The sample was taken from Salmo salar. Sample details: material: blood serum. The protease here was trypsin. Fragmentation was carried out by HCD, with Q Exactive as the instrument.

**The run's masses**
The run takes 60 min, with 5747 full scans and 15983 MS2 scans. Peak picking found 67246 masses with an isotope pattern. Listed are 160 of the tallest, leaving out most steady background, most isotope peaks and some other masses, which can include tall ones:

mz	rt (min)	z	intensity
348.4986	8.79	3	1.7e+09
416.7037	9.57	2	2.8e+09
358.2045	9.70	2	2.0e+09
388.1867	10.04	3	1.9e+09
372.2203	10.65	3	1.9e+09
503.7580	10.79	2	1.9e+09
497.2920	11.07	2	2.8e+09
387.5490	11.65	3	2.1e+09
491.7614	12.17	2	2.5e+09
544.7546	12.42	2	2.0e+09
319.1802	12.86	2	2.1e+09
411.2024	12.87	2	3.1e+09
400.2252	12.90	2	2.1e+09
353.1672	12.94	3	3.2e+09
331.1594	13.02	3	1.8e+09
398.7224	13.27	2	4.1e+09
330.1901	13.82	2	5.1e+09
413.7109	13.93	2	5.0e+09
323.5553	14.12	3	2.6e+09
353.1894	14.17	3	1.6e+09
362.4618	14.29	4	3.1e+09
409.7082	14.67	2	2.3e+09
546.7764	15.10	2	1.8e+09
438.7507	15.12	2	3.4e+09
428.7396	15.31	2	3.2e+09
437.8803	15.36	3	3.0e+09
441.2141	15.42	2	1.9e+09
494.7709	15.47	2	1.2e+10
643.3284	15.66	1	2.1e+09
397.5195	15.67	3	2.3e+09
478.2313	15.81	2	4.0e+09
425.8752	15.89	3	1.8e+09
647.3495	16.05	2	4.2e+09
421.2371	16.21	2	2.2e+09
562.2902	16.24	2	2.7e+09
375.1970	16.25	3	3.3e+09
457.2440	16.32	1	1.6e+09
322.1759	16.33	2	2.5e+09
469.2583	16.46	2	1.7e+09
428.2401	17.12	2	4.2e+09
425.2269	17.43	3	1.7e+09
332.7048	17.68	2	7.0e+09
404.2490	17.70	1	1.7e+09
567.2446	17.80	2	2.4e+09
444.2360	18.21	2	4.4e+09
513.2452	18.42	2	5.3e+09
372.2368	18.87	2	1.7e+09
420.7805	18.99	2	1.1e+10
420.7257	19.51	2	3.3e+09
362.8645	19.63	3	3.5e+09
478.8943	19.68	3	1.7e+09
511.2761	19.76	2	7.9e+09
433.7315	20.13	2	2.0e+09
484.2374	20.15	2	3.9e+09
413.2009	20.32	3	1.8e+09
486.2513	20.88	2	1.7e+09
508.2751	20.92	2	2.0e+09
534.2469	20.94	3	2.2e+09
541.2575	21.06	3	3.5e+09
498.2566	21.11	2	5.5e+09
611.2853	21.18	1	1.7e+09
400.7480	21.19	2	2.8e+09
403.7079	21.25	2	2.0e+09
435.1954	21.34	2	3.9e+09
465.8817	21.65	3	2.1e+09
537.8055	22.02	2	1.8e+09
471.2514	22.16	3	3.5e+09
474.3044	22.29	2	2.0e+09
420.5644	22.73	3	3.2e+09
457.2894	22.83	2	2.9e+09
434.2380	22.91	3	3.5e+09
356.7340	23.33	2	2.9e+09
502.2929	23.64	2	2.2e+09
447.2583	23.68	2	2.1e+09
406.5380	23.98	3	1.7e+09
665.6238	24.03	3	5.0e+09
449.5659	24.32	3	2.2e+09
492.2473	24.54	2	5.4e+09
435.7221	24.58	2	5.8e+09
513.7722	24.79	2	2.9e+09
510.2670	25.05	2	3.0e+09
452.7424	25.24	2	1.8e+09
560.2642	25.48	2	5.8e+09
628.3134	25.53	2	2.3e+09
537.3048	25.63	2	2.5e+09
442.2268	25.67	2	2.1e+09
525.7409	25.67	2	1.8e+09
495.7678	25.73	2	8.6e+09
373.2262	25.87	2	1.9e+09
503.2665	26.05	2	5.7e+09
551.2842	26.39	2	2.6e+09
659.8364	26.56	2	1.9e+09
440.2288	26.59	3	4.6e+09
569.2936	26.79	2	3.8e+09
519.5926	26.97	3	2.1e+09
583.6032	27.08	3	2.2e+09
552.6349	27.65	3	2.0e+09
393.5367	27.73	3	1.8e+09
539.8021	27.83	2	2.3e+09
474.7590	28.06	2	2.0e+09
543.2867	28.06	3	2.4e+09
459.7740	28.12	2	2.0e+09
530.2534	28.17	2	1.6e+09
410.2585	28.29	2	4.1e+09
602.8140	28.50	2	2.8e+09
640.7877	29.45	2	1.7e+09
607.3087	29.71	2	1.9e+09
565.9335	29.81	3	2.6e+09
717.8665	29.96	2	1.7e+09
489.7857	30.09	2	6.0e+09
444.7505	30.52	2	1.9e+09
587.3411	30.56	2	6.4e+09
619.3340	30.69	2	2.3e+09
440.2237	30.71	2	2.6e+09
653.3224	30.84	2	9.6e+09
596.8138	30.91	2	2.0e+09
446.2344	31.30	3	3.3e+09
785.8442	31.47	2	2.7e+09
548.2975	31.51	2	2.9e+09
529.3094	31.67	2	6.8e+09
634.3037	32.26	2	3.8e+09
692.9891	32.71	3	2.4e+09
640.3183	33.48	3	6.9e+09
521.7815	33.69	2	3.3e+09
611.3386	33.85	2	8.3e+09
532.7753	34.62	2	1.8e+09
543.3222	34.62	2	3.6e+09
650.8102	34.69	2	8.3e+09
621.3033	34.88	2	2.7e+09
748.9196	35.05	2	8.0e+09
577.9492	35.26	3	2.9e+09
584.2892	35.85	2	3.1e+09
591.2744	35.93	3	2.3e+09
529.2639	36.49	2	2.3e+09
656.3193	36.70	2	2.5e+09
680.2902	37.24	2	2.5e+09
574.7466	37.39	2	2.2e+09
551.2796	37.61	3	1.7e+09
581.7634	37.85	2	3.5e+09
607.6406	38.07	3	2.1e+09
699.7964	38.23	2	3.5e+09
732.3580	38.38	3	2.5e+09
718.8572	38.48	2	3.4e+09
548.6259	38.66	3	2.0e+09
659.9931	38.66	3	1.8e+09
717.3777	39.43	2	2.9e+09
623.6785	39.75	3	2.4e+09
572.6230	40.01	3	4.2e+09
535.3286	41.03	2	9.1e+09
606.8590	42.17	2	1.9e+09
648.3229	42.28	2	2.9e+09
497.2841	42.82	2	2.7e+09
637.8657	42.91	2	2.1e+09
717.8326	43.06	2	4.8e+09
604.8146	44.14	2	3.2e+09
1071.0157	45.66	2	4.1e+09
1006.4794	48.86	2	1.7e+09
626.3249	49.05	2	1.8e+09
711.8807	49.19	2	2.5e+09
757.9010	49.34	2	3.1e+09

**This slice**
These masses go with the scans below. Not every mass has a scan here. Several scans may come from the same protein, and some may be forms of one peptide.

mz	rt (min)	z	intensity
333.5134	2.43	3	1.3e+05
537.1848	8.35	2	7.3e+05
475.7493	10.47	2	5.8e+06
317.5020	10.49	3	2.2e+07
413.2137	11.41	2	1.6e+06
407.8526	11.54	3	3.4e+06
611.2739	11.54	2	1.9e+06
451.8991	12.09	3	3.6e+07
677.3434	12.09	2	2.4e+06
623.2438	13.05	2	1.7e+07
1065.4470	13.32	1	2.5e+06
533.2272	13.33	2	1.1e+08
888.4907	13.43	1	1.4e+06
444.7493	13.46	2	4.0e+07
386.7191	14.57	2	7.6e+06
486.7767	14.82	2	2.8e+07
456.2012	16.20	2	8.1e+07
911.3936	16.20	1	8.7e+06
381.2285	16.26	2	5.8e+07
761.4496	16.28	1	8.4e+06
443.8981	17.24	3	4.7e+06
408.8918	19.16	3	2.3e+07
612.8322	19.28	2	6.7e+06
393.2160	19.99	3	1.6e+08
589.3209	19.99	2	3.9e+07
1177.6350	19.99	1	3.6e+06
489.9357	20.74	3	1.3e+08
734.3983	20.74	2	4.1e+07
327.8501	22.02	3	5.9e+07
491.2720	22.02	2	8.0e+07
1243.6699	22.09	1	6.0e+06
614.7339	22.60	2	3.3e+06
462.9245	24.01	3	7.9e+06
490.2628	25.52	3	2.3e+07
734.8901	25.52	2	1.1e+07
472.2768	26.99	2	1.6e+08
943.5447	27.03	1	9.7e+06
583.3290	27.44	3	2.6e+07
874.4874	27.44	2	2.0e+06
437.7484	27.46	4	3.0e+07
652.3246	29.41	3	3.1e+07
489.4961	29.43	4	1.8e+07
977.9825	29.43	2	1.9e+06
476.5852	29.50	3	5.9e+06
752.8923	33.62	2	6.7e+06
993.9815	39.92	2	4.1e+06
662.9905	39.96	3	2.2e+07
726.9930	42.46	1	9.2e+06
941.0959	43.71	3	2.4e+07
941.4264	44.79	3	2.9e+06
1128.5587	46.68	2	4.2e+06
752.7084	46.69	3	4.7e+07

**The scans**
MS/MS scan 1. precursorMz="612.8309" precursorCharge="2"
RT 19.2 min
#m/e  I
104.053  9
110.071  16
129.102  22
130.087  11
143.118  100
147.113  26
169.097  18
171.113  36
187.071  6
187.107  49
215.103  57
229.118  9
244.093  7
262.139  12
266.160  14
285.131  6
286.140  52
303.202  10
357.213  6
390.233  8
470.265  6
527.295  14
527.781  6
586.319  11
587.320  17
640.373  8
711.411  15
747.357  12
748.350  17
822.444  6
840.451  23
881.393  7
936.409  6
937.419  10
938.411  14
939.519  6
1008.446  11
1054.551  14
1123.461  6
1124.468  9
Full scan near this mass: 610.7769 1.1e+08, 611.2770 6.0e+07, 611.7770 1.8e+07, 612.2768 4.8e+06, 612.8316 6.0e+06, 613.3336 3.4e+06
Rank 1: GIDVEALHKDK
Assignment confidence: 99%
Peaks accounted for: 147.113 is y1; 262.139 is y2; 390.233 is y3; 527.295 is y4; 640.373 is y5; 711.411 is y6; 840.451 is y7; 939.519 is y8; 470.265 is y8++; 1054.551 is y9; 527.781 is y9++; 171.113 is b2; 286.140 is b3; 129.102 is y1-H2O; 130.087 is y1-NH3; 822.444 is y7-H2O; 143.118 is a2; 187.107 is internal-DV-CO; 215.103 is internal-DV; 229.118 is internal-ID; 266.160 is internal-HK; 110.071 is H immonium

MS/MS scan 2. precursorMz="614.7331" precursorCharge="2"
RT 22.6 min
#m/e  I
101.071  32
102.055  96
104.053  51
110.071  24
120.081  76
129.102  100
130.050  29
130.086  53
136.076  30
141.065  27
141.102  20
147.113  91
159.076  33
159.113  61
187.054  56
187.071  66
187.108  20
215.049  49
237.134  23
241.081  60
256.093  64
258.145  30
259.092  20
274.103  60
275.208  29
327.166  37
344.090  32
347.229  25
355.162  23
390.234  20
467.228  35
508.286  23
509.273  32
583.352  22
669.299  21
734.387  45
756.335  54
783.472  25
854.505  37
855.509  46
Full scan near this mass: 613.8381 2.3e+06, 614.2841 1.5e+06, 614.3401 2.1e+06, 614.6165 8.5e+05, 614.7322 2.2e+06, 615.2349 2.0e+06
Rank 1: C(pyrocam)AEESC(cam)SFQK
Assignment confidence: 75%
Alternatives: something unlisted, probability 25%
Peaks accounted for: 147.113 is y1; 509.273 is y4; 669.299 is y5; 756.335 is y6; 215.049 is b2; 344.090 is b3; 129.102 is y1-H2O; 130.086 is y1-NH3; 258.145 is y2-NH3; 187.054 is a2; 101.071 is Q immonium; 102.055 is E immonium; 120.081 is F immonium

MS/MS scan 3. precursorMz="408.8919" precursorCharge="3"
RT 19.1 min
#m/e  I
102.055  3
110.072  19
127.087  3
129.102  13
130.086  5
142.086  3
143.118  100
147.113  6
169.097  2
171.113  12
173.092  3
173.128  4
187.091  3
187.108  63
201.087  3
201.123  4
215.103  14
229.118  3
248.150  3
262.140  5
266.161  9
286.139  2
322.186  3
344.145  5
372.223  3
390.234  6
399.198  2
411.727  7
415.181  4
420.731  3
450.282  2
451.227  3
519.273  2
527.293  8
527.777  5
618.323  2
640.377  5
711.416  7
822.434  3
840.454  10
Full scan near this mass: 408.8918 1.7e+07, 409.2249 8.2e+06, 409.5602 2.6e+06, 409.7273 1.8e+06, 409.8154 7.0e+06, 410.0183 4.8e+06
Same neutral mass as scan 1, at another charge and at about the same time. Shared peaks include scan 1's y1, y2, y3, y4, y5, y6, y7 and y9++.
Rank 1: GIDVEALHKDK
Assignment confidence: 99%
Peaks accounted for: 147.113 is y1; 262.140 is y2; 390.234 is y3; 527.293 is y4; 640.377 is y5; 711.416 is y6; 840.454 is y7; 420.731 is y7++; 527.777 is y9++; 171.113 is b2; 286.139 is b3; 129.102 is y1-H2O; 130.086 is y1-NH3; 372.223 is y3-H2O; 187.108 is y3-NH3++; 822.434 is y7-H2O; 411.727 is y7-H2O++; 519.273 is y9-NH3++; 143.118 is a2; 173.092 is internal-EA-CO; 201.087 is internal-EA; 201.123 is internal-ID-CO; 215.103 is internal-DV; 229.118 is internal-ID; 266.161 is internal-HK; 322.186 is internal-ALH; 344.145 is internal-DVE; 415.181 is internal-DVEA; 450.282 is internal-ALHK; 451.227 is internal-EALH; 102.055 is E immonium; 110.072 is H immonium

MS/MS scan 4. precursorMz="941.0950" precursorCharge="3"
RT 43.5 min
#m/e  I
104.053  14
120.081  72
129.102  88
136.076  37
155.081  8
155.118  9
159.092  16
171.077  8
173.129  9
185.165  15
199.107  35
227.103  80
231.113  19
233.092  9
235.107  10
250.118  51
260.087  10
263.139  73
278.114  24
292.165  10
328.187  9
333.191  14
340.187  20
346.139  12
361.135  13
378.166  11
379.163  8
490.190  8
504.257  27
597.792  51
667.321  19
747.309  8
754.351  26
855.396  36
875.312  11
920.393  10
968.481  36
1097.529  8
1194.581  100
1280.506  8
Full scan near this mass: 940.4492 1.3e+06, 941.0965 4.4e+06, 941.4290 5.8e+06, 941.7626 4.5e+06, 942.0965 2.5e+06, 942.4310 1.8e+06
Rank 1: NYKPDNGMTSGDFTVPEITSYGNWK
Assignment confidence: 90%
Peaks accounted for: 333.191 is y2; 504.257 is y4; 667.321 is y5; 754.351 is y6; 855.396 is y7; 968.481 is y8; 1097.529 is y9; 1194.581 is y10; 597.792 is y10++; 278.114 is b2; 920.393 is b8; 129.102 is y1-H2O; 250.118 is a2; 199.107 is internal-PE-CO; 227.103 is internal-PE; 260.087 is internal-SGD; 292.165 is internal-YK; 340.187 is internal-PEI; 361.135 is internal-TSGD; 104.053 is M immonium; 120.081 is F immonium; 136.076 is Y immonium; 159.092 is W immonium

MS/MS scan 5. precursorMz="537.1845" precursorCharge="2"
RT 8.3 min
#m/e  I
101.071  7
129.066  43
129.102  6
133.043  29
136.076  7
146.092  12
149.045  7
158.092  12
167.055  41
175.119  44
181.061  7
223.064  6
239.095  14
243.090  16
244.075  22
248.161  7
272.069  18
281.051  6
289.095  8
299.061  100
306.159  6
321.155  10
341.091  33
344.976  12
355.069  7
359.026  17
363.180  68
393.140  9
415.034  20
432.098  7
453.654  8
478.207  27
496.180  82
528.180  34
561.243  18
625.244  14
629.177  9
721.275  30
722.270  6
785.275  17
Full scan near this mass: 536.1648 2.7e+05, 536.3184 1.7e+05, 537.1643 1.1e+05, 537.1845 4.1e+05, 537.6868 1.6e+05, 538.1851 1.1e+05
Rank 1: QC(cam)C(cam)M(ox)DGMR
Assignment confidence: 99%
Peaks accounted for: 175.119 is y1; 306.159 is y2; 363.180 is y3; 478.207 is y4; 625.244 is y5; 785.275 is y6; 393.140 is y6++; 289.095 is b2; 158.092 is y1-NH3; 561.243 is y5-CH4SO; 721.275 is y6-CH4SO; 272.069 is b2-NH3; 432.098 is b3-NH3; 101.071 is a1; 528.180 is p-H2O++; 133.043 is C(cam) immonium

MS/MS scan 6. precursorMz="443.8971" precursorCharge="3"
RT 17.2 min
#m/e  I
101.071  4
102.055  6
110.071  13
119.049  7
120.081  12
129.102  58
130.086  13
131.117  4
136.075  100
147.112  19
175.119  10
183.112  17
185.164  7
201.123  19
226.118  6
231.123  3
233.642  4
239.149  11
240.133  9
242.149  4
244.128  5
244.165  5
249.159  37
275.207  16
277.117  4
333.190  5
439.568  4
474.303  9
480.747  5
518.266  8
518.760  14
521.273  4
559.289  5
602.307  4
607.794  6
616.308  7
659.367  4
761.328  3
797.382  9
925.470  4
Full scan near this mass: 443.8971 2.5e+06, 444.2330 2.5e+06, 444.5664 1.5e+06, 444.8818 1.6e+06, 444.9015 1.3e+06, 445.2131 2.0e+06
Rank 1: YIQKFEMDKK
Assignment confidence: 90%
Peaks accounted for: 147.112 is y1; 275.207 is y2; 521.273 is y4; 797.382 is y6; 925.470 is y7; 129.102 is y1-H2O; 130.086 is y1-NH3; 518.266 is y8-H2O++; 518.760 is y8-NH3++; 249.159 is a2; 242.149 is internal-IQ; 244.128 is internal-DK; 277.117 is internal-FE; 101.071 is Q immonium; 102.055 is E immonium; 120.081 is F immonium; 136.075 is Y immonium

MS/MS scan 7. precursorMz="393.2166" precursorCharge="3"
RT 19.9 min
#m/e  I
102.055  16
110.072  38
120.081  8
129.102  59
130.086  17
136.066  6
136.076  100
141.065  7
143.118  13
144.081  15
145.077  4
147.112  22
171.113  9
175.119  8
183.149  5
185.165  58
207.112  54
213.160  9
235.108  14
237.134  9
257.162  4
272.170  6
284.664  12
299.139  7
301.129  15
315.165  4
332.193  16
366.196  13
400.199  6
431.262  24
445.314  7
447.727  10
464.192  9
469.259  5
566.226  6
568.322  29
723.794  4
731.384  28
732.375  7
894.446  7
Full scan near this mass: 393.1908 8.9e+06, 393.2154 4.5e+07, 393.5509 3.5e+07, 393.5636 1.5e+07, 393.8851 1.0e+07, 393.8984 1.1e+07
Rank 1: IVAYYHVGQK
Assignment confidence: 99%
Peaks accounted for: 147.112 is y1; 332.193 is y3; 431.262 is y4; 568.322 is y5; 284.664 is y5++; 731.384 is y6; 366.196 is y6++; 894.446 is y7; 447.727 is y7++; 213.160 is b2; 129.102 is y1-H2O; 130.086 is y1-NH3; 257.162 is y2-H2O; 315.165 is y3-NH3; 185.165 is a2; 143.118 is internal-VA-CO; 171.113 is internal-VA; 207.112 is internal-AY-CO; 235.108 is internal-AY; 237.134 is internal-HV; 301.129 is internal-YH; 400.199 is internal-YHV; 464.192 is internal-YYH; 110.072 is H immonium; 136.076 is Y immonium

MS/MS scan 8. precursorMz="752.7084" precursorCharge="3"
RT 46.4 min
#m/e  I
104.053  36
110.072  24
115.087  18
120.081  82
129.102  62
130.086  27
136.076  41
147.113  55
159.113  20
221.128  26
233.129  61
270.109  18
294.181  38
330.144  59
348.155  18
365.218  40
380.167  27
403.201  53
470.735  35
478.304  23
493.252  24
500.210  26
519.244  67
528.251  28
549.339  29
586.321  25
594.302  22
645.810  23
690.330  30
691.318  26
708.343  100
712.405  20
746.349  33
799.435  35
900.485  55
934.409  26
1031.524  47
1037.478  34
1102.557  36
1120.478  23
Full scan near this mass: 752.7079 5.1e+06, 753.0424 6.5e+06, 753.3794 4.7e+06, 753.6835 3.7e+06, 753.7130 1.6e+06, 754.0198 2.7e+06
Rank 1: NQHLTNPYSVAMTSYALAFK
Assignment confidence: 99%
Peaks accounted for: 147.113 is y1; 294.181 is y2; 365.218 is y3; 478.304 is y4; 549.339 is y5; 712.405 is y6; 799.435 is y7; 900.485 is y8; 1031.524 is y9; 1102.557 is y10; 380.167 is b3; 493.252 is b4; 594.302 is b5; 708.343 is b6; 403.201 is b7++; 528.251 is b9++; 129.102 is y1-H2O; 130.086 is y1-NH3; 690.330 is b6-H2O; 691.318 is b6-NH3; 1037.478 is b9-H2O; 519.244 is b9-H2O++; 330.144 is internal-PYS-H2O; 348.155 is internal-PYS; 104.053 is M immonium; 110.072 is H immonium; 120.081 is F immonium; 136.076 is Y immonium
Likely co-fragmented peptide: EGTFTLFDKVDAGMC(cam)GPEGVK (3+), giving 586.321 is y6; 746.349 is y7; 934.409 is y9; 1120.478 is y11

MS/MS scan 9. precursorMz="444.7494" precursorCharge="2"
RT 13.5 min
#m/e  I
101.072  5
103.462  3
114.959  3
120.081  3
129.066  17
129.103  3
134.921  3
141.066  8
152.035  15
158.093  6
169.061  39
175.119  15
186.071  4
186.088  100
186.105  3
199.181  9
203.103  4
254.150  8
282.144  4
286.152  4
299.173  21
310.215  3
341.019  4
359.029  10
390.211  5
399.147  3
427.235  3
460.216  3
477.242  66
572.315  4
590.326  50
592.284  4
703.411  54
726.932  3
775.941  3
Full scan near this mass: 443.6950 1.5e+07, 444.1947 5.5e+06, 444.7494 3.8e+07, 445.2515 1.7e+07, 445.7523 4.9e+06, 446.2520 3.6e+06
Rank 1: GQLISSQR
Assignment confidence: 99%
Peaks accounted for: 175.119 is y1; 390.211 is y3; 477.242 is y4; 590.326 is y5; 703.411 is y6; 186.088 is b2; 299.173 is b3; 286.152 is y2-NH3; 460.216 is y4-NH3; 572.315 is y5-H2O; 169.061 is b2-NH3; 282.144 is b3-NH3; 158.093 is a2; 101.072 is Q immonium

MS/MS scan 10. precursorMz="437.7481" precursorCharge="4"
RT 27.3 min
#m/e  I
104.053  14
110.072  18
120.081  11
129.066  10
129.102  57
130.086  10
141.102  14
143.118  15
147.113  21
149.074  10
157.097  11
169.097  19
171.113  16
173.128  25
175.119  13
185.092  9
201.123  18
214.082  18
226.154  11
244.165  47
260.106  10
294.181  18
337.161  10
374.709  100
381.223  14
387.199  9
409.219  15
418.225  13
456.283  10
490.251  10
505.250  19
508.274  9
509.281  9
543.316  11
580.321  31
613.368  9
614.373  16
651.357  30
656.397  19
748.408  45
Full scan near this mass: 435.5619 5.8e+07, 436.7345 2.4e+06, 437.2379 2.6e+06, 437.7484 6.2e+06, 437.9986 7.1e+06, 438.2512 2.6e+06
Rank 1: LKVDLSLGSSPAAQHPK
Assignment confidence: 99%
Peaks accounted for: 147.113 is y1; 244.165 is y2; 381.223 is y3; 509.281 is y4; 580.321 is y5; 651.357 is y6; 748.408 is y7; 374.709 is y7++; 418.225 is y8++; 490.251 is y10++; 456.283 is b4; 656.397 is b6; 129.102 is y1-H2O; 130.086 is y1-NH3; 226.154 is y2-H2O; 409.219 is y8-H2O++; 141.102 is internal-PA-CO; 143.118 is internal-LG-CO; 157.097 is internal-SP-CO; 169.097 is internal-PA; 171.113 is internal-LG; 173.128 is internal-LS-CO; 185.092 is internal-SP; 201.123 is internal-LS; 337.161 is internal-AQH; 505.250 is internal-PAAQH; 110.072 is H immonium

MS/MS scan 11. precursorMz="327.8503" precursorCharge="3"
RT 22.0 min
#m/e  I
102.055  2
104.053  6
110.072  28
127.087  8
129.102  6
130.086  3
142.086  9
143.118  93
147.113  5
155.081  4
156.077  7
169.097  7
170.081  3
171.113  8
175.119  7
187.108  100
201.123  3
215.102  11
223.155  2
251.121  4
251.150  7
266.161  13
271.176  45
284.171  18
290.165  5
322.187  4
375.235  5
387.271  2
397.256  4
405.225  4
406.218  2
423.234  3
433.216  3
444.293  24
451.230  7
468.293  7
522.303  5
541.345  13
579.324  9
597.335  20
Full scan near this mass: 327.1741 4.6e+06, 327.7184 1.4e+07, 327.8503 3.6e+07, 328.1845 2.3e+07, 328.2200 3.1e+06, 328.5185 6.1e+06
Against scan 1, the neutral mass is about 243.12 Da lighter. Shared peaks include scan 1's b2 and y1. Moved by the same mass, divided by the ion's charge: that scan's y4 to 284.171 (y2 here), y5 to 397.256 (y3 here), y6 to 468.293 (y4 here), y7 to 597.335 (y5 here), y9++ to 406.218 (y7++ here).
Rank 1: GIDVEALHK
Assignment confidence: 99%
Peaks accounted for: 147.113 is y1; 284.171 is y2; 397.256 is y3; 468.293 is y4; 597.335 is y5; 406.218 is y7++; 171.113 is b2; 129.102 is y1-H2O; 130.086 is y1-NH3; 266.161 is y2-H2O; 579.324 is y5-H2O; 290.165 is y5-H2O++; 143.118 is a2; 322.187 is internal-ALH; 451.230 is internal-EALH; 102.055 is E immonium; 110.072 is H immonium

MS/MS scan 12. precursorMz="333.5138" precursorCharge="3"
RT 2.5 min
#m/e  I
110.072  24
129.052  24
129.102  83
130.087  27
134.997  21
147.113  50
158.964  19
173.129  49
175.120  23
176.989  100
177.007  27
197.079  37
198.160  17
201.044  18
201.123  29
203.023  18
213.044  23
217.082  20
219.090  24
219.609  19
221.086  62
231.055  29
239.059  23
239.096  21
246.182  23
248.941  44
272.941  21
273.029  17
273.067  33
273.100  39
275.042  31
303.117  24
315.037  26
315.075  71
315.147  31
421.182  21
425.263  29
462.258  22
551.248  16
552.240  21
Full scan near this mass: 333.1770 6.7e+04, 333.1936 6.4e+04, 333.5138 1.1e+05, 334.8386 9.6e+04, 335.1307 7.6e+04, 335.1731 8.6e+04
Rank 1: KHGDVSEVK
Assignment confidence: 90%
Peaks accounted for: 147.113 is y1; 246.182 is y2; 462.258 is y4; 219.609 is b4++; 129.102 is y1-H2O; 130.087 is y1-NH3; 421.182 is b4-NH3; 110.072 is H immonium

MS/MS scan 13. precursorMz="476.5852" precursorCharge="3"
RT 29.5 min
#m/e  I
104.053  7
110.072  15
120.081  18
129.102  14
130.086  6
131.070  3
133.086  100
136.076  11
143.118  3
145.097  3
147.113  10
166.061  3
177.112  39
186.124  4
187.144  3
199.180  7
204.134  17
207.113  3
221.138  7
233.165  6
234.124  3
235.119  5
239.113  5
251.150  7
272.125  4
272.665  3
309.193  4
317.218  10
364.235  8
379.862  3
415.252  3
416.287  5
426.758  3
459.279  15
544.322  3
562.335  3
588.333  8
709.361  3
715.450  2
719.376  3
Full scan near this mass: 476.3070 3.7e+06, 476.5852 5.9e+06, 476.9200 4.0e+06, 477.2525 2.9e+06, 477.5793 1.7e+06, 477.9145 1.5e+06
Rank 1: LLHPTM(ox)MGDVLGK
Assignment confidence: 95%
Peaks accounted for: 147.113 is y1; 204.134 is y2; 317.218 is y3; 416.287 is y4; 588.333 is y6; 719.376 is y7; 364.235 is b3; 562.335 is b5; 129.102 is y1-H2O; 130.086 is y1-NH3; 186.124 is y2-H2O; 544.322 is b5-H2O; 272.665 is b5-H2O++; 199.180 is a2; 272.125 is internal-GDV; 104.053 is M immonium; 110.072 is H immonium

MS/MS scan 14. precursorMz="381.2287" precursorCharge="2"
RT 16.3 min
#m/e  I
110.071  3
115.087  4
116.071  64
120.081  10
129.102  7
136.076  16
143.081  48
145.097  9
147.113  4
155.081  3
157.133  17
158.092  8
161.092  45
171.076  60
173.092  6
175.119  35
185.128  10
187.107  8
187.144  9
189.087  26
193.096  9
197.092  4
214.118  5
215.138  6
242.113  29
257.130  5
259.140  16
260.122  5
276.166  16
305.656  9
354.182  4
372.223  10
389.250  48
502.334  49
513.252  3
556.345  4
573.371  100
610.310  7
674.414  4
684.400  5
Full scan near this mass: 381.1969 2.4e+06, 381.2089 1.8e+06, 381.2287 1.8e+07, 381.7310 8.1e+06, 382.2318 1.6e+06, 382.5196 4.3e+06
Rank 1: STALLTR
Assignment confidence: 99%
Peaks accounted for: 175.119 is y1; 276.166 is y2; 389.250 is y3; 502.334 is y4; 573.371 is y5; 674.414 is y6; 189.087 is b2; 260.122 is b3; 158.092 is y1-NH3; 259.140 is y2-NH3; 556.345 is y5-NH3; 171.076 is b2-H2O; 242.113 is b3-H2O; 161.092 is a2; 372.223 is p-H2O++; 145.097 is internal-TA-CO; 155.081 is internal-TA-H2O; 157.133 is internal-AL-CO; 173.092 is internal-TA; 185.128 is internal-AL; 187.144 is internal-LT-CO; 215.138 is internal-LT

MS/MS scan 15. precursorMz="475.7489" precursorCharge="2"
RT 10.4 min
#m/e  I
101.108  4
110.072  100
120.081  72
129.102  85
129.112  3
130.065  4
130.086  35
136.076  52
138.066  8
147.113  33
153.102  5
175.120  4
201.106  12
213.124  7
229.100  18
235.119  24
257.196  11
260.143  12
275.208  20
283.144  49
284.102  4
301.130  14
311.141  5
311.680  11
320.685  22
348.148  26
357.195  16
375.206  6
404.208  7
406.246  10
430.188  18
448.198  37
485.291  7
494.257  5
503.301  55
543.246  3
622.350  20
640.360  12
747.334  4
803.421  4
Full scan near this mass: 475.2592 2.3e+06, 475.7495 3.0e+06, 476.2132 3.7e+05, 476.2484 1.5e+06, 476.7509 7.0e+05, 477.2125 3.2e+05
Rank 1: FYHPMKK
Assignment confidence: 99%
Peaks accounted for: 147.113 is y1; 275.208 is y2; 406.246 is y3; 503.301 is y4; 640.360 is y5; 320.685 is y5++; 803.421 is y6; 311.141 is b2; 448.198 is b3; 129.102 is y1-H2O; 130.086 is y1-NH3; 257.196 is y2-H2O; 485.291 is y4-H2O; 430.188 is b3-H2O; 283.144 is a2; 201.106 is internal-PM-CO; 229.100 is internal-PM; 235.119 is internal-HP; 260.143 is internal-MK; 301.130 is internal-YH; 357.195 is internal-PMK; 494.257 is internal-HPMK; 101.108 is K immonium; 110.072 is H immonium; 120.081 is F immonium; 136.076 is Y immonium

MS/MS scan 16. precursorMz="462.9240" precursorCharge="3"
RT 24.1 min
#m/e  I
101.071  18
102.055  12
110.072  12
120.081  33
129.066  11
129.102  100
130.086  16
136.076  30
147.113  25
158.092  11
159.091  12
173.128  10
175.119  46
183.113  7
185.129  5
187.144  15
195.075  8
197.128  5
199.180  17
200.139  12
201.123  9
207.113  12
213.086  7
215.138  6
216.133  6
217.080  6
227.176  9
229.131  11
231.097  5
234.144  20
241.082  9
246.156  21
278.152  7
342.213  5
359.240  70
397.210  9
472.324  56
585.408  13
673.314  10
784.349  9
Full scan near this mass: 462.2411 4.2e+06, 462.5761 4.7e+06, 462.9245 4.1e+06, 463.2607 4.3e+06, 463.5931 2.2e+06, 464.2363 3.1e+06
Rank 1: EEAKTDQLILAR
Assignment confidence: 90%
Peaks accounted for: 175.119 is y1; 246.156 is y2; 359.240 is y3; 472.324 is y4; 585.408 is y5; 158.092 is y1-NH3; 229.131 is y2-NH3; 342.213 is y3-NH3; 241.082 is b2-H2O; 784.349 is b7-H2O; 102.055 is a1; 231.097 is a2; 101.071 is Q immonium

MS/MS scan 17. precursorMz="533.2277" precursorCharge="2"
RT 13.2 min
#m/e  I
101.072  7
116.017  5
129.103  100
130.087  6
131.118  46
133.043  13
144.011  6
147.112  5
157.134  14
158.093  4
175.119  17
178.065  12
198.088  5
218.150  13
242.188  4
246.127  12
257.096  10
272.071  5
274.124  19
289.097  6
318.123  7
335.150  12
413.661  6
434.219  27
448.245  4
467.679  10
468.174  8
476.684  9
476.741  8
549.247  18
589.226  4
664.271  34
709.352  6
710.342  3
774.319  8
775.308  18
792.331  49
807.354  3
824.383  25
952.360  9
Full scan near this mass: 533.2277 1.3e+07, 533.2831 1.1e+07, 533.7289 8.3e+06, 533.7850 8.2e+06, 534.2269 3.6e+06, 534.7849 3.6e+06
Rank 1: LC(cam)QDDVC(cam)R
Assignment confidence: 99%
Peaks accounted for: 175.119 is y1; 335.150 is y2; 434.219 is y3; 549.247 is y4; 664.271 is y5; 792.331 is y6; 952.360 is y7; 476.684 is y7++; 274.124 is b2; 158.093 is y1-NH3; 318.123 is y2-NH3; 774.319 is y6-H2O; 775.308 is y6-NH3; 467.679 is y7-H2O++; 468.174 is y7-NH3++; 246.127 is a2; 289.097 is internal-C(cam)Q; 101.072 is Q immonium; 133.043 is C(cam) immonium

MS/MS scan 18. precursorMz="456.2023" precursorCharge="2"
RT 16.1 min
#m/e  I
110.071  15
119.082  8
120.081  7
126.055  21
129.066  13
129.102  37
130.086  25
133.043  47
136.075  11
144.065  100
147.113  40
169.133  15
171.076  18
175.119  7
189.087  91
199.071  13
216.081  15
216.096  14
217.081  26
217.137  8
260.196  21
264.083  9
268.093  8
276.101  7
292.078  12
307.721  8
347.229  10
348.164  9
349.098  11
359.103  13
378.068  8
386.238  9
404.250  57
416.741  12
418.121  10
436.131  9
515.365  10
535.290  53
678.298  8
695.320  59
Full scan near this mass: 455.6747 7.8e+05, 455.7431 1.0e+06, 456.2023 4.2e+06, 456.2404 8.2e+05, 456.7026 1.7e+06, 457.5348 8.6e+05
Rank 1: DTC(cam)MGSLK
Assignment confidence: 99%
Peaks accounted for: 147.113 is y1; 260.196 is y2; 347.229 is y3; 404.250 is y4; 535.290 is y5; 695.320 is y6; 348.164 is y6++; 217.081 is b2; 129.102 is y1-H2O; 130.086 is y1-NH3; 386.238 is y4-H2O; 678.298 is y6-NH3; 199.071 is b2-H2O; 359.103 is b3-H2O; 189.087 is a2; 264.083 is internal-C(cam)M-CO; 276.101 is internal-MGS; 292.078 is internal-C(cam)M; 349.098 is internal-C(cam)MG; 436.131 is internal-C(cam)MGS; 133.043 is C(cam) immonium

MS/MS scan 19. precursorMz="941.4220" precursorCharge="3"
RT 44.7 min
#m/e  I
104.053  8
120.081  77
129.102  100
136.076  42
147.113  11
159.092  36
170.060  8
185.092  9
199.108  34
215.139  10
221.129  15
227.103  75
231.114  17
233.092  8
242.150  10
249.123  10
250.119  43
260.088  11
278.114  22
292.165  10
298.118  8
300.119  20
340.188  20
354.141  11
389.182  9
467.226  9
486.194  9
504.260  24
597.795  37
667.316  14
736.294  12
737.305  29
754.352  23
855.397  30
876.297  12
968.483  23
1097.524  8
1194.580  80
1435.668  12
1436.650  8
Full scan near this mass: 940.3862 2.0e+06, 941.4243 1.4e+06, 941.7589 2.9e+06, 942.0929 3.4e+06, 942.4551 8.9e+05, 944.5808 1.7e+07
Against scan 4, the neutral mass is about 0.98 Da heavier. Shared peaks include that scan's y4, y5, y6, y7, y8, y9, y10 and y10++.
Rank 1: NYKPDN(deam)GMTSGDFTVPEITSYGNWK
Assignment confidence: 65%
Alternatives: something unlisted, probability 35%
Peaks accounted for: 147.113 is y1; 504.260 is y4; 667.316 is y5; 754.352 is y6; 855.397 is y7; 968.483 is y8; 1097.524 is y9; 1194.580 is y10; 597.795 is y10++; 278.114 is b2; 129.102 is y1-H2O; 389.182 is b3-NH3; 250.119 is a2; 199.108 is internal-PE-CO; 215.139 is internal-IT; 221.129 is internal-FT-CO; 227.103 is internal-PE; 231.114 is internal-FT-H2O; 249.123 is internal-FT; 260.088 is internal-SGD; 292.165 is internal-YK; 340.188 is internal-PEI; 104.053 is M immonium; 120.081 is F immonium; 136.076 is Y immonium; 159.092 is W immonium

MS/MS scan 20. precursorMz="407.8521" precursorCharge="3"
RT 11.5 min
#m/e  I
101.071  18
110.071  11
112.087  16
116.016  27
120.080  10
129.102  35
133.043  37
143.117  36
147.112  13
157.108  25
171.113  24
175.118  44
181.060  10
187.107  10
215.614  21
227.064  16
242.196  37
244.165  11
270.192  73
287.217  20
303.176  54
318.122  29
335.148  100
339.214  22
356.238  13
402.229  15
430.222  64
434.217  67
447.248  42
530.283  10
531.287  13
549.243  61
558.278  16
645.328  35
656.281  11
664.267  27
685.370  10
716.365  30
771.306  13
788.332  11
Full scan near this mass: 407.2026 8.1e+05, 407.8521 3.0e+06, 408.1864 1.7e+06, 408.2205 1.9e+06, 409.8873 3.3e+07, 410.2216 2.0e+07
Compared with scan 17, the neutral mass is about 156.09 Da heavier. Shared peaks include scan 17's y1, y2, y3, y4 and y5. Shifted by that mass: that scan's b2 to 430.222 (b3 here).
Rank 1: RLC(cam)QDDVC(cam)R
Assignment confidence: 99%
Peaks accounted for: 175.118 is y1; 335.148 is y2; 434.217 is y3; 549.243 is y4; 664.267 is y5; 270.192 is b2; 430.222 is b3; 215.614 is b3++; 558.278 is b4; 788.332 is b6; 157.108 is y1-H2O; 318.122 is y2-NH3; 656.281 is b5-NH3; 771.306 is b6-NH3; 242.196 is a2; 402.229 is a3; 530.283 is a4; 101.071 is Q immonium; 112.087 is R-NH3 immonium; 133.043 is C(cam) immonium

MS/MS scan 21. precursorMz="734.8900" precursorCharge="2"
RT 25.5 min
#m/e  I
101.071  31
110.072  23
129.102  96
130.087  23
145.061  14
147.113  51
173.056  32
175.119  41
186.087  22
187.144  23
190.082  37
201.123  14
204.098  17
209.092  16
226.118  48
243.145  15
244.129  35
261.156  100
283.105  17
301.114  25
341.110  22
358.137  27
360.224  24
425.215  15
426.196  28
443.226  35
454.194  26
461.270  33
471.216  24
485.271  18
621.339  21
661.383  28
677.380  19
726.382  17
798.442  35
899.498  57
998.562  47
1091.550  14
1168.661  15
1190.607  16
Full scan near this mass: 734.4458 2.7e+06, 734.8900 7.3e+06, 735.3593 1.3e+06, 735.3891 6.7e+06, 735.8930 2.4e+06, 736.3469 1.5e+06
Rank 1: N(deam)GQGLVTHSLTVNK
Assignment confidence: 98%
Peaks accounted for: 147.113 is y1; 261.156 is y2; 360.224 is y3; 461.270 is y4; 661.383 is y6; 798.442 is y7; 899.498 is y8; 998.562 is y9; 1168.661 is y11; 677.380 is y13++; 173.056 is b2; 301.114 is b3; 358.137 is b4; 471.216 is b5; 129.102 is y1-H2O; 130.087 is y1-NH3; 243.145 is y2-H2O; 244.129 is y2-NH3; 283.105 is b3-H2O; 341.110 is b4-NH3; 454.194 is b5-NH3; 1091.550 is b11-H2O; 1190.607 is b12-H2O; 145.061 is a2; 443.226 is a5; 726.382 is p-NH3++; 186.087 is internal-GQ; 201.123 is internal-VT; 425.215 is internal-VTHS; 101.071 is Q immonium; 110.072 is H immonium

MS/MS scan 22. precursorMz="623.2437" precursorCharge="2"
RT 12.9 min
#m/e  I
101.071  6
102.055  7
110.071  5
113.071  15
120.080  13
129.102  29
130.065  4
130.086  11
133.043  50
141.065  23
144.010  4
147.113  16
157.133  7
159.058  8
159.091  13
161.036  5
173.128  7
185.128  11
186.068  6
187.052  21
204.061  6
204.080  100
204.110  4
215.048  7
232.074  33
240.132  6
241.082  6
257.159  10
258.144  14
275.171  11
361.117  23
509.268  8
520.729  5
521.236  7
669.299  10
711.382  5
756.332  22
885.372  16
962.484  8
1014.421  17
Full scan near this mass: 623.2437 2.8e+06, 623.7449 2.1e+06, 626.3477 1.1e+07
Rank 1: C(cam)AEESC(cam)SFQK
Assignment confidence: 99%
Peaks accounted for: 147.113 is y1; 275.171 is y2; 509.268 is y4; 669.299 is y5; 756.332 is y6; 885.372 is y7; 1014.421 is y8; 232.074 is b2; 361.117 is b3; 129.102 is y1-H2O; 130.086 is y1-NH3; 257.159 is y2-H2O; 258.144 is y2-NH3; 133.043 is a1; 204.080 is a2; 101.071 is Q immonium; 102.055 is E immonium; 120.080 is F immonium

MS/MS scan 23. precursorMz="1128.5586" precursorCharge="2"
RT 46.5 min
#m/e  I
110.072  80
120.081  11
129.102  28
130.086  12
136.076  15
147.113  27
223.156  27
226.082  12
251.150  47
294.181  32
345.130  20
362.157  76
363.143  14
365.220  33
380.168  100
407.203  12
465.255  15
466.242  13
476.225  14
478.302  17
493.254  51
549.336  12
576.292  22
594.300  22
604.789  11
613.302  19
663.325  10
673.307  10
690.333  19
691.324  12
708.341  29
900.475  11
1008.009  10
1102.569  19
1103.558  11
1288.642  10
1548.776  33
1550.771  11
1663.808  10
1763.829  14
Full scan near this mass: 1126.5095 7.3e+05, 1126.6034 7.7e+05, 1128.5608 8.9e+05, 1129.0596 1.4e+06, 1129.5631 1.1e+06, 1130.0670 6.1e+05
The same neutral mass as scan 8, in a different charge state and at about the same time. The peaks in common include that scan's b6, y1, y2, y3, y4, y5, y8 and y10.
Rank 1: NQHLTNPYSVAMTSYALAFK
Assignment confidence: 99%
Peaks accounted for: 147.113 is y1; 294.181 is y2; 365.220 is y3; 478.302 is y4; 549.336 is y5; 900.475 is y8; 1102.569 is y10; 1288.642 is y12; 1548.776 is y14; 380.168 is b3; 493.254 is b4; 594.300 is b5; 708.341 is b6; 613.302 is b11++; 129.102 is y1-H2O; 130.086 is y1-NH3; 226.082 is b2-NH3; 362.157 is b3-H2O; 363.143 is b3-NH3; 476.225 is b4-NH3; 576.292 is b5-H2O; 690.333 is b6-H2O; 691.324 is b6-NH3; 604.789 is b11-NH3++; 465.255 is a4; 223.156 is internal-HL-CO; 251.150 is internal-HL; 466.242 is internal-HLTN; 110.072 is H immonium; 120.081 is F immonium; 136.076 is Y immonium

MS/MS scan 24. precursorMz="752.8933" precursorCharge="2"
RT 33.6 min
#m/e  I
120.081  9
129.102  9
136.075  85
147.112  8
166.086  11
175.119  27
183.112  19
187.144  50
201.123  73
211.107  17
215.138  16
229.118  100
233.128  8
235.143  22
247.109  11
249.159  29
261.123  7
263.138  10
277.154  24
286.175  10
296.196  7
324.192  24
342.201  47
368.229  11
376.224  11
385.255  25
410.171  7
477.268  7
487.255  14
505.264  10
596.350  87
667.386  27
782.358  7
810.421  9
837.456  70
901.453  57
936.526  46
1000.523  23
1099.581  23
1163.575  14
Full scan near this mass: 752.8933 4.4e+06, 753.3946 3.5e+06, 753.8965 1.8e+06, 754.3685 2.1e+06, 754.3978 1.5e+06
Rank 1: EVLYVM(ox)SAPNPLR
Assignment confidence: 99%
Peaks accounted for: 175.119 is y1; 385.255 is y3; 596.350 is y5; 667.386 is y6; 901.453 is y8; 1000.523 is y9; 1163.575 is y10; 229.118 is b2; 342.201 is b3; 505.264 is b4; 368.229 is y3-NH3; 837.456 is y8-CH4SO; 936.526 is y9-CH4SO; 1099.581 is y10-CH4SO; 211.107 is b2-H2O; 324.192 is b3-H2O; 487.255 is b4-H2O; 201.123 is a2; 477.268 is a4; 235.143 is internal-YV-CO; 247.109 is internal-VM(ox); 249.159 is internal-LY-CO; 263.138 is internal-YV; 277.154 is internal-LY; 376.224 is internal-VLY; 410.171 is internal-YVM(ox); 136.075 is Y immonium

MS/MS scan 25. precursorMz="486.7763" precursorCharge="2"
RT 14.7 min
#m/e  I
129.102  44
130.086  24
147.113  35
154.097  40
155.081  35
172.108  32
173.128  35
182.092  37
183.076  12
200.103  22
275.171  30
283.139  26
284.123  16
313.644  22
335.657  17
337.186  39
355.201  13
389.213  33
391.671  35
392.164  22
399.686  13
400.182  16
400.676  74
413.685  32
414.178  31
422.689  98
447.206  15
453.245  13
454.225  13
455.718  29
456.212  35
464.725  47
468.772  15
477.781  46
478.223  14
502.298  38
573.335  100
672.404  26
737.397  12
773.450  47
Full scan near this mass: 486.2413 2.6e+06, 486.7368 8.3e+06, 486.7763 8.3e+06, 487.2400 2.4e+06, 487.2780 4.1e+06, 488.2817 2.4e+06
Rank 1: QATVALNGAK
Assignment confidence: 99%
Peaks accounted for: 147.113 is y1; 275.171 is y3; 389.213 is y4; 502.298 is y5; 573.335 is y6; 672.404 is y7; 773.450 is y8; 200.103 is b2; 129.102 is y1-H2O; 130.086 is y1-NH3; 182.092 is b2-H2O; 183.076 is b2-NH3; 283.139 is b3-H2O; 284.123 is b3-NH3; 453.245 is b5-H2O; 454.225 is b5-NH3; 737.397 is b8-H2O; 172.108 is a2

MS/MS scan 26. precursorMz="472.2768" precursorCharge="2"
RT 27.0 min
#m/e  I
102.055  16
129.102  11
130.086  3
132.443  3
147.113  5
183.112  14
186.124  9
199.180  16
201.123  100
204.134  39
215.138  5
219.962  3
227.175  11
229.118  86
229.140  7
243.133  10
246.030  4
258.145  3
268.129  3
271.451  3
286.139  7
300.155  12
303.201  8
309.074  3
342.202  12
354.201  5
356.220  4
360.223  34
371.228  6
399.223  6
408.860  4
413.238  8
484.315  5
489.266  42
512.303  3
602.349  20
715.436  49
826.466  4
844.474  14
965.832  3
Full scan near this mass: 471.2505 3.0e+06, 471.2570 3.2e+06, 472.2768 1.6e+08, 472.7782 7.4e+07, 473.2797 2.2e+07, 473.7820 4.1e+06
Rank 1: VELIEGVGK
Assignment confidence: 99%
Peaks accounted for: 147.113 is y1; 204.134 is y2; 303.201 is y3; 360.223 is y4; 489.266 is y5; 602.349 is y6; 715.436 is y7; 844.474 is y8; 229.118 is b2; 342.202 is b3; 129.102 is y1-H2O; 130.086 is y1-NH3; 186.124 is y2-H2O; 826.466 is y8-H2O; 201.123 is a2; 199.180 is internal-LI-CO; 215.138 is internal-EL-CO; 227.175 is internal-LI; 243.133 is internal-EL; 268.129 is internal-EGV-H2O; 286.139 is internal-EGV; 300.155 is internal-IEG; 356.220 is internal-ELI; 399.223 is internal-IEGV; 413.238 is internal-LIEG; 102.055 is E immonium

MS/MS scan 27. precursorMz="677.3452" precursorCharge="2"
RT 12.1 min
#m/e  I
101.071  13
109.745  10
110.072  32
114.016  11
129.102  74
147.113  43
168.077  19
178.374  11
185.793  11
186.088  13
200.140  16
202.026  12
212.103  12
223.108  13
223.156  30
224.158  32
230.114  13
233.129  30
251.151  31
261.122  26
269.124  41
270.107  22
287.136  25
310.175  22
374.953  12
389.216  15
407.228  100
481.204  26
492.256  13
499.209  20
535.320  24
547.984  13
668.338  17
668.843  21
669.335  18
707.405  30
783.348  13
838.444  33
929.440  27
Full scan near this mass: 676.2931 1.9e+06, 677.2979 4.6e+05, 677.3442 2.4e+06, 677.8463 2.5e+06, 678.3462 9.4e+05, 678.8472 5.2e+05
Rank 1: QGTQTMTAKPYK
Assignment confidence: 99%
Peaks accounted for: 147.113 is y1; 310.175 is y2; 407.228 is y3; 535.320 is y4; 707.405 is y6; 838.444 is y7; 186.088 is b2; 287.136 is b3; 129.102 is y1-H2O; 389.216 is y3-H2O; 168.077 is b2-H2O; 269.124 is b3-H2O; 270.107 is b3-NH3; 499.209 is b5-NH3; 929.440 is b9-H2O; 101.071 is a1; 668.338 is p-H2O++; 200.140 is internal-AK; 212.103 is internal-TQ-H2O; 230.114 is internal-TQ; 233.129 is internal-PY-CO; 261.122 is internal-PY; 668.843 is p-H2O++ M+1

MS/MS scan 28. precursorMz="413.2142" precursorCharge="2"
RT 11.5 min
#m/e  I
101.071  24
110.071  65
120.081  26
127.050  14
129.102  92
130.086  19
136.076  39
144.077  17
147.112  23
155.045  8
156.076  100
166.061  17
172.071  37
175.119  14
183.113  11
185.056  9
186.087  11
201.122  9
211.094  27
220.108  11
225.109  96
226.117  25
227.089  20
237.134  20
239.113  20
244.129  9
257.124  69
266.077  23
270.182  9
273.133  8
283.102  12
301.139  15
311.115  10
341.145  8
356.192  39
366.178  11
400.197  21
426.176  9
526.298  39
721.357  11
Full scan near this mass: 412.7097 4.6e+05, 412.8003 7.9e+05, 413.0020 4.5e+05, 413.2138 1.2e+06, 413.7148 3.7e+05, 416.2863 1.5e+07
Rank 1: NGQGLVTH
Assignment confidence: 99%
Peaks accounted for: 156.076 is y1; 257.124 is y2; 356.192 is y3; 526.298 is y5; 172.071 is b2; 239.113 is y2-H2O; 155.045 is b2-NH3; 283.102 is b3-NH3; 144.077 is a2; 270.182 is internal-GLV; 101.071 is Q immonium; 110.071 is H immonium

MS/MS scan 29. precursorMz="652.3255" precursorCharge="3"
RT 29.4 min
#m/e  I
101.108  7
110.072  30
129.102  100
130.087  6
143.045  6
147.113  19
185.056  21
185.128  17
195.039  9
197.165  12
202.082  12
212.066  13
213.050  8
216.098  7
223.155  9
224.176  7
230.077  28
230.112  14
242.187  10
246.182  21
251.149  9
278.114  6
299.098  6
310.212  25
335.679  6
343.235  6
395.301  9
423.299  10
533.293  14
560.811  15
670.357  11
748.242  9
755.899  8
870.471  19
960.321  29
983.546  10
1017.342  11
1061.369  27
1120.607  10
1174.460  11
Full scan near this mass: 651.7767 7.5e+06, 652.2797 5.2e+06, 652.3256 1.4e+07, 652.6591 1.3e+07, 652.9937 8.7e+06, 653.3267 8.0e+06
Rank 1: DNSQNYIHISIHSAEVK
Assignment confidence: 99%
Peaks accounted for: 147.113 is y1; 246.182 is y2; 533.293 is y5; 670.357 is y6; 335.679 is y6++; 870.471 is y8; 983.546 is y9; 1120.607 is y10; 560.811 is y10++; 755.899 is y13++; 230.077 is b2; 129.102 is y1-H2O; 130.087 is y1-NH3; 212.066 is b2-H2O; 213.050 is b2-NH3; 299.098 is b3-H2O; 202.082 is a2; 101.108 is K immonium; 110.072 is H immonium

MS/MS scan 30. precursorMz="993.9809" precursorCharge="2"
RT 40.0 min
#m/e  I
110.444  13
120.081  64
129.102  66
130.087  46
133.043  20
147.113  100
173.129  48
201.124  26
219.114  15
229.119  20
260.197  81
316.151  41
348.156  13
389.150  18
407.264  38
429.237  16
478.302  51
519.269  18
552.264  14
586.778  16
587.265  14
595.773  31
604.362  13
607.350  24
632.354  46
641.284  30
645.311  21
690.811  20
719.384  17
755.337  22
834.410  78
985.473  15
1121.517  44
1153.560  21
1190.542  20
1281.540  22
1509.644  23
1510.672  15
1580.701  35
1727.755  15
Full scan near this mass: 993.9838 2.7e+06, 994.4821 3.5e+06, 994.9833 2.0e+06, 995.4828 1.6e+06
Rank 1: RAQYISDGTEC(cam)VEAFLK
Assignment confidence: 99%
Peaks accounted for: 147.113 is y1; 260.197 is y2; 407.264 is y3; 478.302 is y4; 607.350 is y5; 1153.560 is y10; 519.269 is b4; 632.354 is b5; 719.384 is b6; 834.410 is b7; 1121.517 is b10; 1281.540 is b11; 641.284 is b11++; 690.811 is b12++; 1509.644 is b13; 755.337 is b13++; 1580.701 is b14; 1727.755 is b15; 129.102 is y1-H2O; 130.087 is y1-NH3; 552.264 is b10-H2O++; 985.473 is p-NH3++; 173.129 is internal-IS-CO; 201.124 is internal-IS; 219.114 is internal-AF; 229.119 is internal-VE; 316.151 is internal-ISD; 348.156 is internal-EAF; 389.150 is internal-EC(cam)V; 120.081 is F immonium; 133.043 is C(cam) immonium

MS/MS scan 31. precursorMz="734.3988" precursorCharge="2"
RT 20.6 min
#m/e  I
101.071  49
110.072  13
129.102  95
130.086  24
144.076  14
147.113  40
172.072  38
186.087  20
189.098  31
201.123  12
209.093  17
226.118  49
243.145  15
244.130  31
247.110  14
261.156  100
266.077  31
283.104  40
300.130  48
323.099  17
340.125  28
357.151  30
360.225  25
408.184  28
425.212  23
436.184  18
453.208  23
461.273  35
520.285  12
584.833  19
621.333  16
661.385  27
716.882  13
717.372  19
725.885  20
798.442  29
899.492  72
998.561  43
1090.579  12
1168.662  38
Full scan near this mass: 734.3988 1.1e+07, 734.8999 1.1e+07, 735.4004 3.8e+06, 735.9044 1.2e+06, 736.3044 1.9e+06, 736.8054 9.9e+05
Compared with scan 21, the neutral mass is about 0.98 Da lighter. The peaks in common include scan 21's y2, y3, y4, y6, y7, y8, y9 and y11. Shifted by that mass: that scan's b2 to 172.072, b3 to 300.130, b4 to 357.151.
Rank 1: NGQGLVTHSLTVNK
Assignment confidence: 99%
Peaks accounted for: 147.113 is y1; 261.156 is y2; 360.225 is y3; 461.273 is y4; 661.385 is y6; 798.442 is y7; 899.492 is y8; 998.561 is y9; 1168.662 is y11; 584.833 is y11++; 172.072 is b2; 300.130 is b3; 357.151 is b4; 129.102 is y1-H2O; 130.086 is y1-NH3; 243.145 is y2-H2O; 244.130 is y2-NH3; 283.104 is b3-NH3; 340.125 is b4-NH3; 453.208 is b5-NH3; 144.076 is a2; 725.885 is p-NH3++; 186.087 is internal-GQ; 201.123 is internal-VT; 425.212 is internal-VTHS; 101.071 is Q immonium; 110.072 is H immonium

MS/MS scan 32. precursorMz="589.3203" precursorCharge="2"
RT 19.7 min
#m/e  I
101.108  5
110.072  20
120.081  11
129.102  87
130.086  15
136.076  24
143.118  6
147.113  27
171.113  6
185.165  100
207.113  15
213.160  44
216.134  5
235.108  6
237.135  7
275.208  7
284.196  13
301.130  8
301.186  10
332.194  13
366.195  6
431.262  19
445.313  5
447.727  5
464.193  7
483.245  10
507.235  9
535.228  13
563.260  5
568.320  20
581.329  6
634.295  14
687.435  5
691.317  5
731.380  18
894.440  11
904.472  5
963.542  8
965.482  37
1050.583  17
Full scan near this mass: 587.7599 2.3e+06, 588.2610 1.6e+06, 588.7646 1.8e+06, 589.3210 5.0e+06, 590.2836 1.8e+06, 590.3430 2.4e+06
Same neutral mass as scan 7, at another charge and at about the same time. Shared peaks include that scan's y1, y3, y4, y5, y6, y6++, y7 and y7++.
Rank 1: IVAYYHVGQK
Assignment confidence: 99%
Peaks accounted for: 147.113 is y1; 332.194 is y3; 431.262 is y4; 568.320 is y5; 731.380 is y6; 366.195 is y6++; 894.440 is y7; 447.727 is y7++; 965.482 is y8; 483.245 is y8++; 213.160 is b2; 284.196 is b3; 129.102 is y1-H2O; 130.086 is y1-NH3; 185.165 is a2; 143.118 is internal-VA-CO; 171.113 is internal-VA; 207.113 is internal-AY-CO; 235.108 is internal-AY; 237.135 is internal-HV; 301.130 is internal-YH; 464.193 is internal-YYH; 535.228 is internal-AYYH; 563.260 is internal-YYHV; 101.108 is K immonium; 110.072 is H immonium; 136.076 is Y immonium
Likely co-fragmented peptide: KSFEIEGLKK (2+), giving 216.134 is b2; 275.208 is y2; 445.313 is y4; 687.435 is y6; 904.472 is b8; 1050.583 is y9

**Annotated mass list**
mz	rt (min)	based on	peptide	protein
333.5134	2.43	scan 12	KHGDVSEVK	Complement C3 isoform X1 (A0A1S3L7F1)
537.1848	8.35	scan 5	QC(cam)C(cam)M(ox)DGMR	Complement C3 isoform X1 (A0A1S3L7F1)
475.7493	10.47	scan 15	FYHPMKK	Complement C3 isoform X1 (A0A1S3L7F1)
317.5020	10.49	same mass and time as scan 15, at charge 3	FYHPMKK	Complement C3 isoform X1 (A0A1S3L7F1)
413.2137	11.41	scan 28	NGQGLVTH	Complement C3 isoform X1 (A0A1S3L7F1)
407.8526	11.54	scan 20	RLC(cam)QDDVC(cam)R	Complement C3 isoform X1 (A0A1S3L7F1)
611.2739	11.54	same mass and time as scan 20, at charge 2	RLC(cam)QDDVC(cam)R	Complement C3 isoform X1 (A0A1S3L7F1)
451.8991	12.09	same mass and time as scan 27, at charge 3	QGTQTMTAKPYK	Complement C3 isoform X1 (A0A1S3L7F1)
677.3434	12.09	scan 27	QGTQTMTAKPYK	Complement C3 isoform X1 (A0A1S3L7F1)
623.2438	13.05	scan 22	C(cam)AEESC(cam)SFQK	Complement C3 isoform X1 (A0A1S3L7F1)
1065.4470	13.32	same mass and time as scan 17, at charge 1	LC(cam)QDDVC(cam)R	Complement C3 isoform X1 (A0A1S3L7F1)
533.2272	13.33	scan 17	LC(cam)QDDVC(cam)R	Complement C3 isoform X1 (A0A1S3L7F1)
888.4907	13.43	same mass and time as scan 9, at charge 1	GQLISSQR	Complement C3 isoform X1 (A0A1S3L7F1)
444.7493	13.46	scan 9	GQLISSQR	Complement C3 isoform X1 (A0A1S3L7F1)
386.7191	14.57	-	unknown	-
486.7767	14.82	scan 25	QATVALNGAK	Complement C3 isoform X1 (A0A1S3L7F1)
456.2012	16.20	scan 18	DTC(cam)MGSLK	Complement C3 isoform X1 (A0A1S3L7F1)
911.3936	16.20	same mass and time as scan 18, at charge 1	DTC(cam)MGSLK	Complement C3 isoform X1 (A0A1S3L7F1)
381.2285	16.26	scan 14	STALLTR	Complement C3 isoform X1 (A0A1S3L7F1)
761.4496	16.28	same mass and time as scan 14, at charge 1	STALLTR	Complement C3 isoform X1 (A0A1S3L7F1)
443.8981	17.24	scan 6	YIQKFEMDKK	Complement C3 isoform X1 (A0A1S3L7F1)
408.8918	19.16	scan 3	GIDVEALHKDK	Complement C3 isoform X1 (A0A1S3L7F1)
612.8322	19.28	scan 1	GIDVEALHKDK	Complement C3 isoform X1 (A0A1S3L7F1)
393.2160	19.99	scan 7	IVAYYHVGQK	Complement C3 isoform X1 (A0A1S3L7F1)
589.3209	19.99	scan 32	IVAYYHVGQK	Complement C3 isoform X1 (A0A1S3L7F1)
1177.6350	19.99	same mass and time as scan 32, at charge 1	IVAYYHVGQK	Complement C3 isoform X1 (A0A1S3L7F1)
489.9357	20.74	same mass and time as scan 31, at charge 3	NGQGLVTHSLTVNK	Complement C3 isoform X1 (A0A1S3L7F1)
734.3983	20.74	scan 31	NGQGLVTHSLTVNK	Complement C3 isoform X1 (A0A1S3L7F1)
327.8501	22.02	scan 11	GIDVEALHK	Complement C3 isoform X1 (A0A1S3L7F1)
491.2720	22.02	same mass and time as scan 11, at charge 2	GIDVEALHK	Complement C3 isoform X1 (A0A1S3L7F1)
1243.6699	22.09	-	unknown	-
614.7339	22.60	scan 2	C(pyrocam)AEESC(cam)SFQK (uncertain)	Complement C3 isoform X1 (A0A1S3L7F1), if the peptide is right
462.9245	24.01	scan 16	EEAKTDQLILAR	Complement C3 isoform X1 (A0A1S3L7F1)
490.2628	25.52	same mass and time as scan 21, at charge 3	N(deam)GQGLVTHSLTVNK	Complement C3 isoform X1 (A0A1S3L7F1)
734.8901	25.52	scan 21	N(deam)GQGLVTHSLTVNK	Complement C3 isoform X1 (A0A1S3L7F1)
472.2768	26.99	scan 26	VELIEGVGK	Complement C3 isoform X1 (A0A1S3L7F1)
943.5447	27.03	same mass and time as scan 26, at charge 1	VELIEGVGK	Complement C3 isoform X1 (A0A1S3L7F1)
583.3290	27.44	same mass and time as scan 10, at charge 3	LKVDLSLGSSPAAQHPK	Complement C3 isoform X1 (A0A1S3L7F1)
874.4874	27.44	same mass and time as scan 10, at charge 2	LKVDLSLGSSPAAQHPK	Complement C3 isoform X1 (A0A1S3L7F1)
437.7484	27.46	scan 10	LKVDLSLGSSPAAQHPK	Complement C3 isoform X1 (A0A1S3L7F1)
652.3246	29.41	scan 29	DNSQNYIHISIHSAEVK	Complement C3 isoform X1 (A0A1S3L7F1)
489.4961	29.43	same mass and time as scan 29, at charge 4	DNSQNYIHISIHSAEVK	Complement C3 isoform X1 (A0A1S3L7F1)
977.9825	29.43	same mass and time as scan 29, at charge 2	DNSQNYIHISIHSAEVK	Complement C3 isoform X1 (A0A1S3L7F1)
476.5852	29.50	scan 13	LLHPTM(ox)MGDVLGK	Complement C3 isoform X1 (A0A1S3L7F1)
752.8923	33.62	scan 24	EVLYVM(ox)SAPNPLR	Complement C3 isoform X1 (A0A1S3L7F1)
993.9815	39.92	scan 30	RAQYISDGTEC(cam)VEAFLK	Complement C3 isoform X1 (A0A1S3L7F1)
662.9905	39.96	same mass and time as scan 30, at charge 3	RAQYISDGTEC(cam)VEAFLK	Complement C3 isoform X1 (A0A1S3L7F1)
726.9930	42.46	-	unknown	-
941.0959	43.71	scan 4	NYKPDNGMTSGDFTVPEITSYGNWK	Complement C3 isoform X1 (A0A1S3L7F1)
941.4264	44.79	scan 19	NYKPDN(deam)GMTSGDFTVPEITSYGNWK (uncertain)	Complement C3 isoform X1 (A0A1S3L7F1), if the peptide is right
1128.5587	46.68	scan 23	NQHLTNPYSVAMTSYALAFK	Complement C3 isoform X1 (A0A1S3L7F1)
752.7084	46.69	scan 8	NQHLTNPYSVAMTSYALAFK	Complement C3 isoform X1 (A0A1S3L7F1)

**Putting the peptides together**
- Scans 1, 3, 4, 5, 6, 7, 8, 9, 10, 11, 12, 13, 14, 15, 16, 17, 18, 20, 21, 22, 23, 24, 25, 26, 27, 28, 29, 30, 31 and 32: 26 peptides of Complement C3 isoform X1 (LOC106564830, A0A1S3L7F1). These scans cover residues 23-35, 181-205, 290-298, 383-393, 434-445, 448-464, 469-485, 496-503, 508-521, 529-538, 551-558, 684-691, 702-718, 728-739, 1114-1126, 1171-1190, 1303-1309, 1360-1369, 1416-1425, 1480-1486 and 1492-1519 of its 1652 residues. Scans 2 and 19 may belong here too.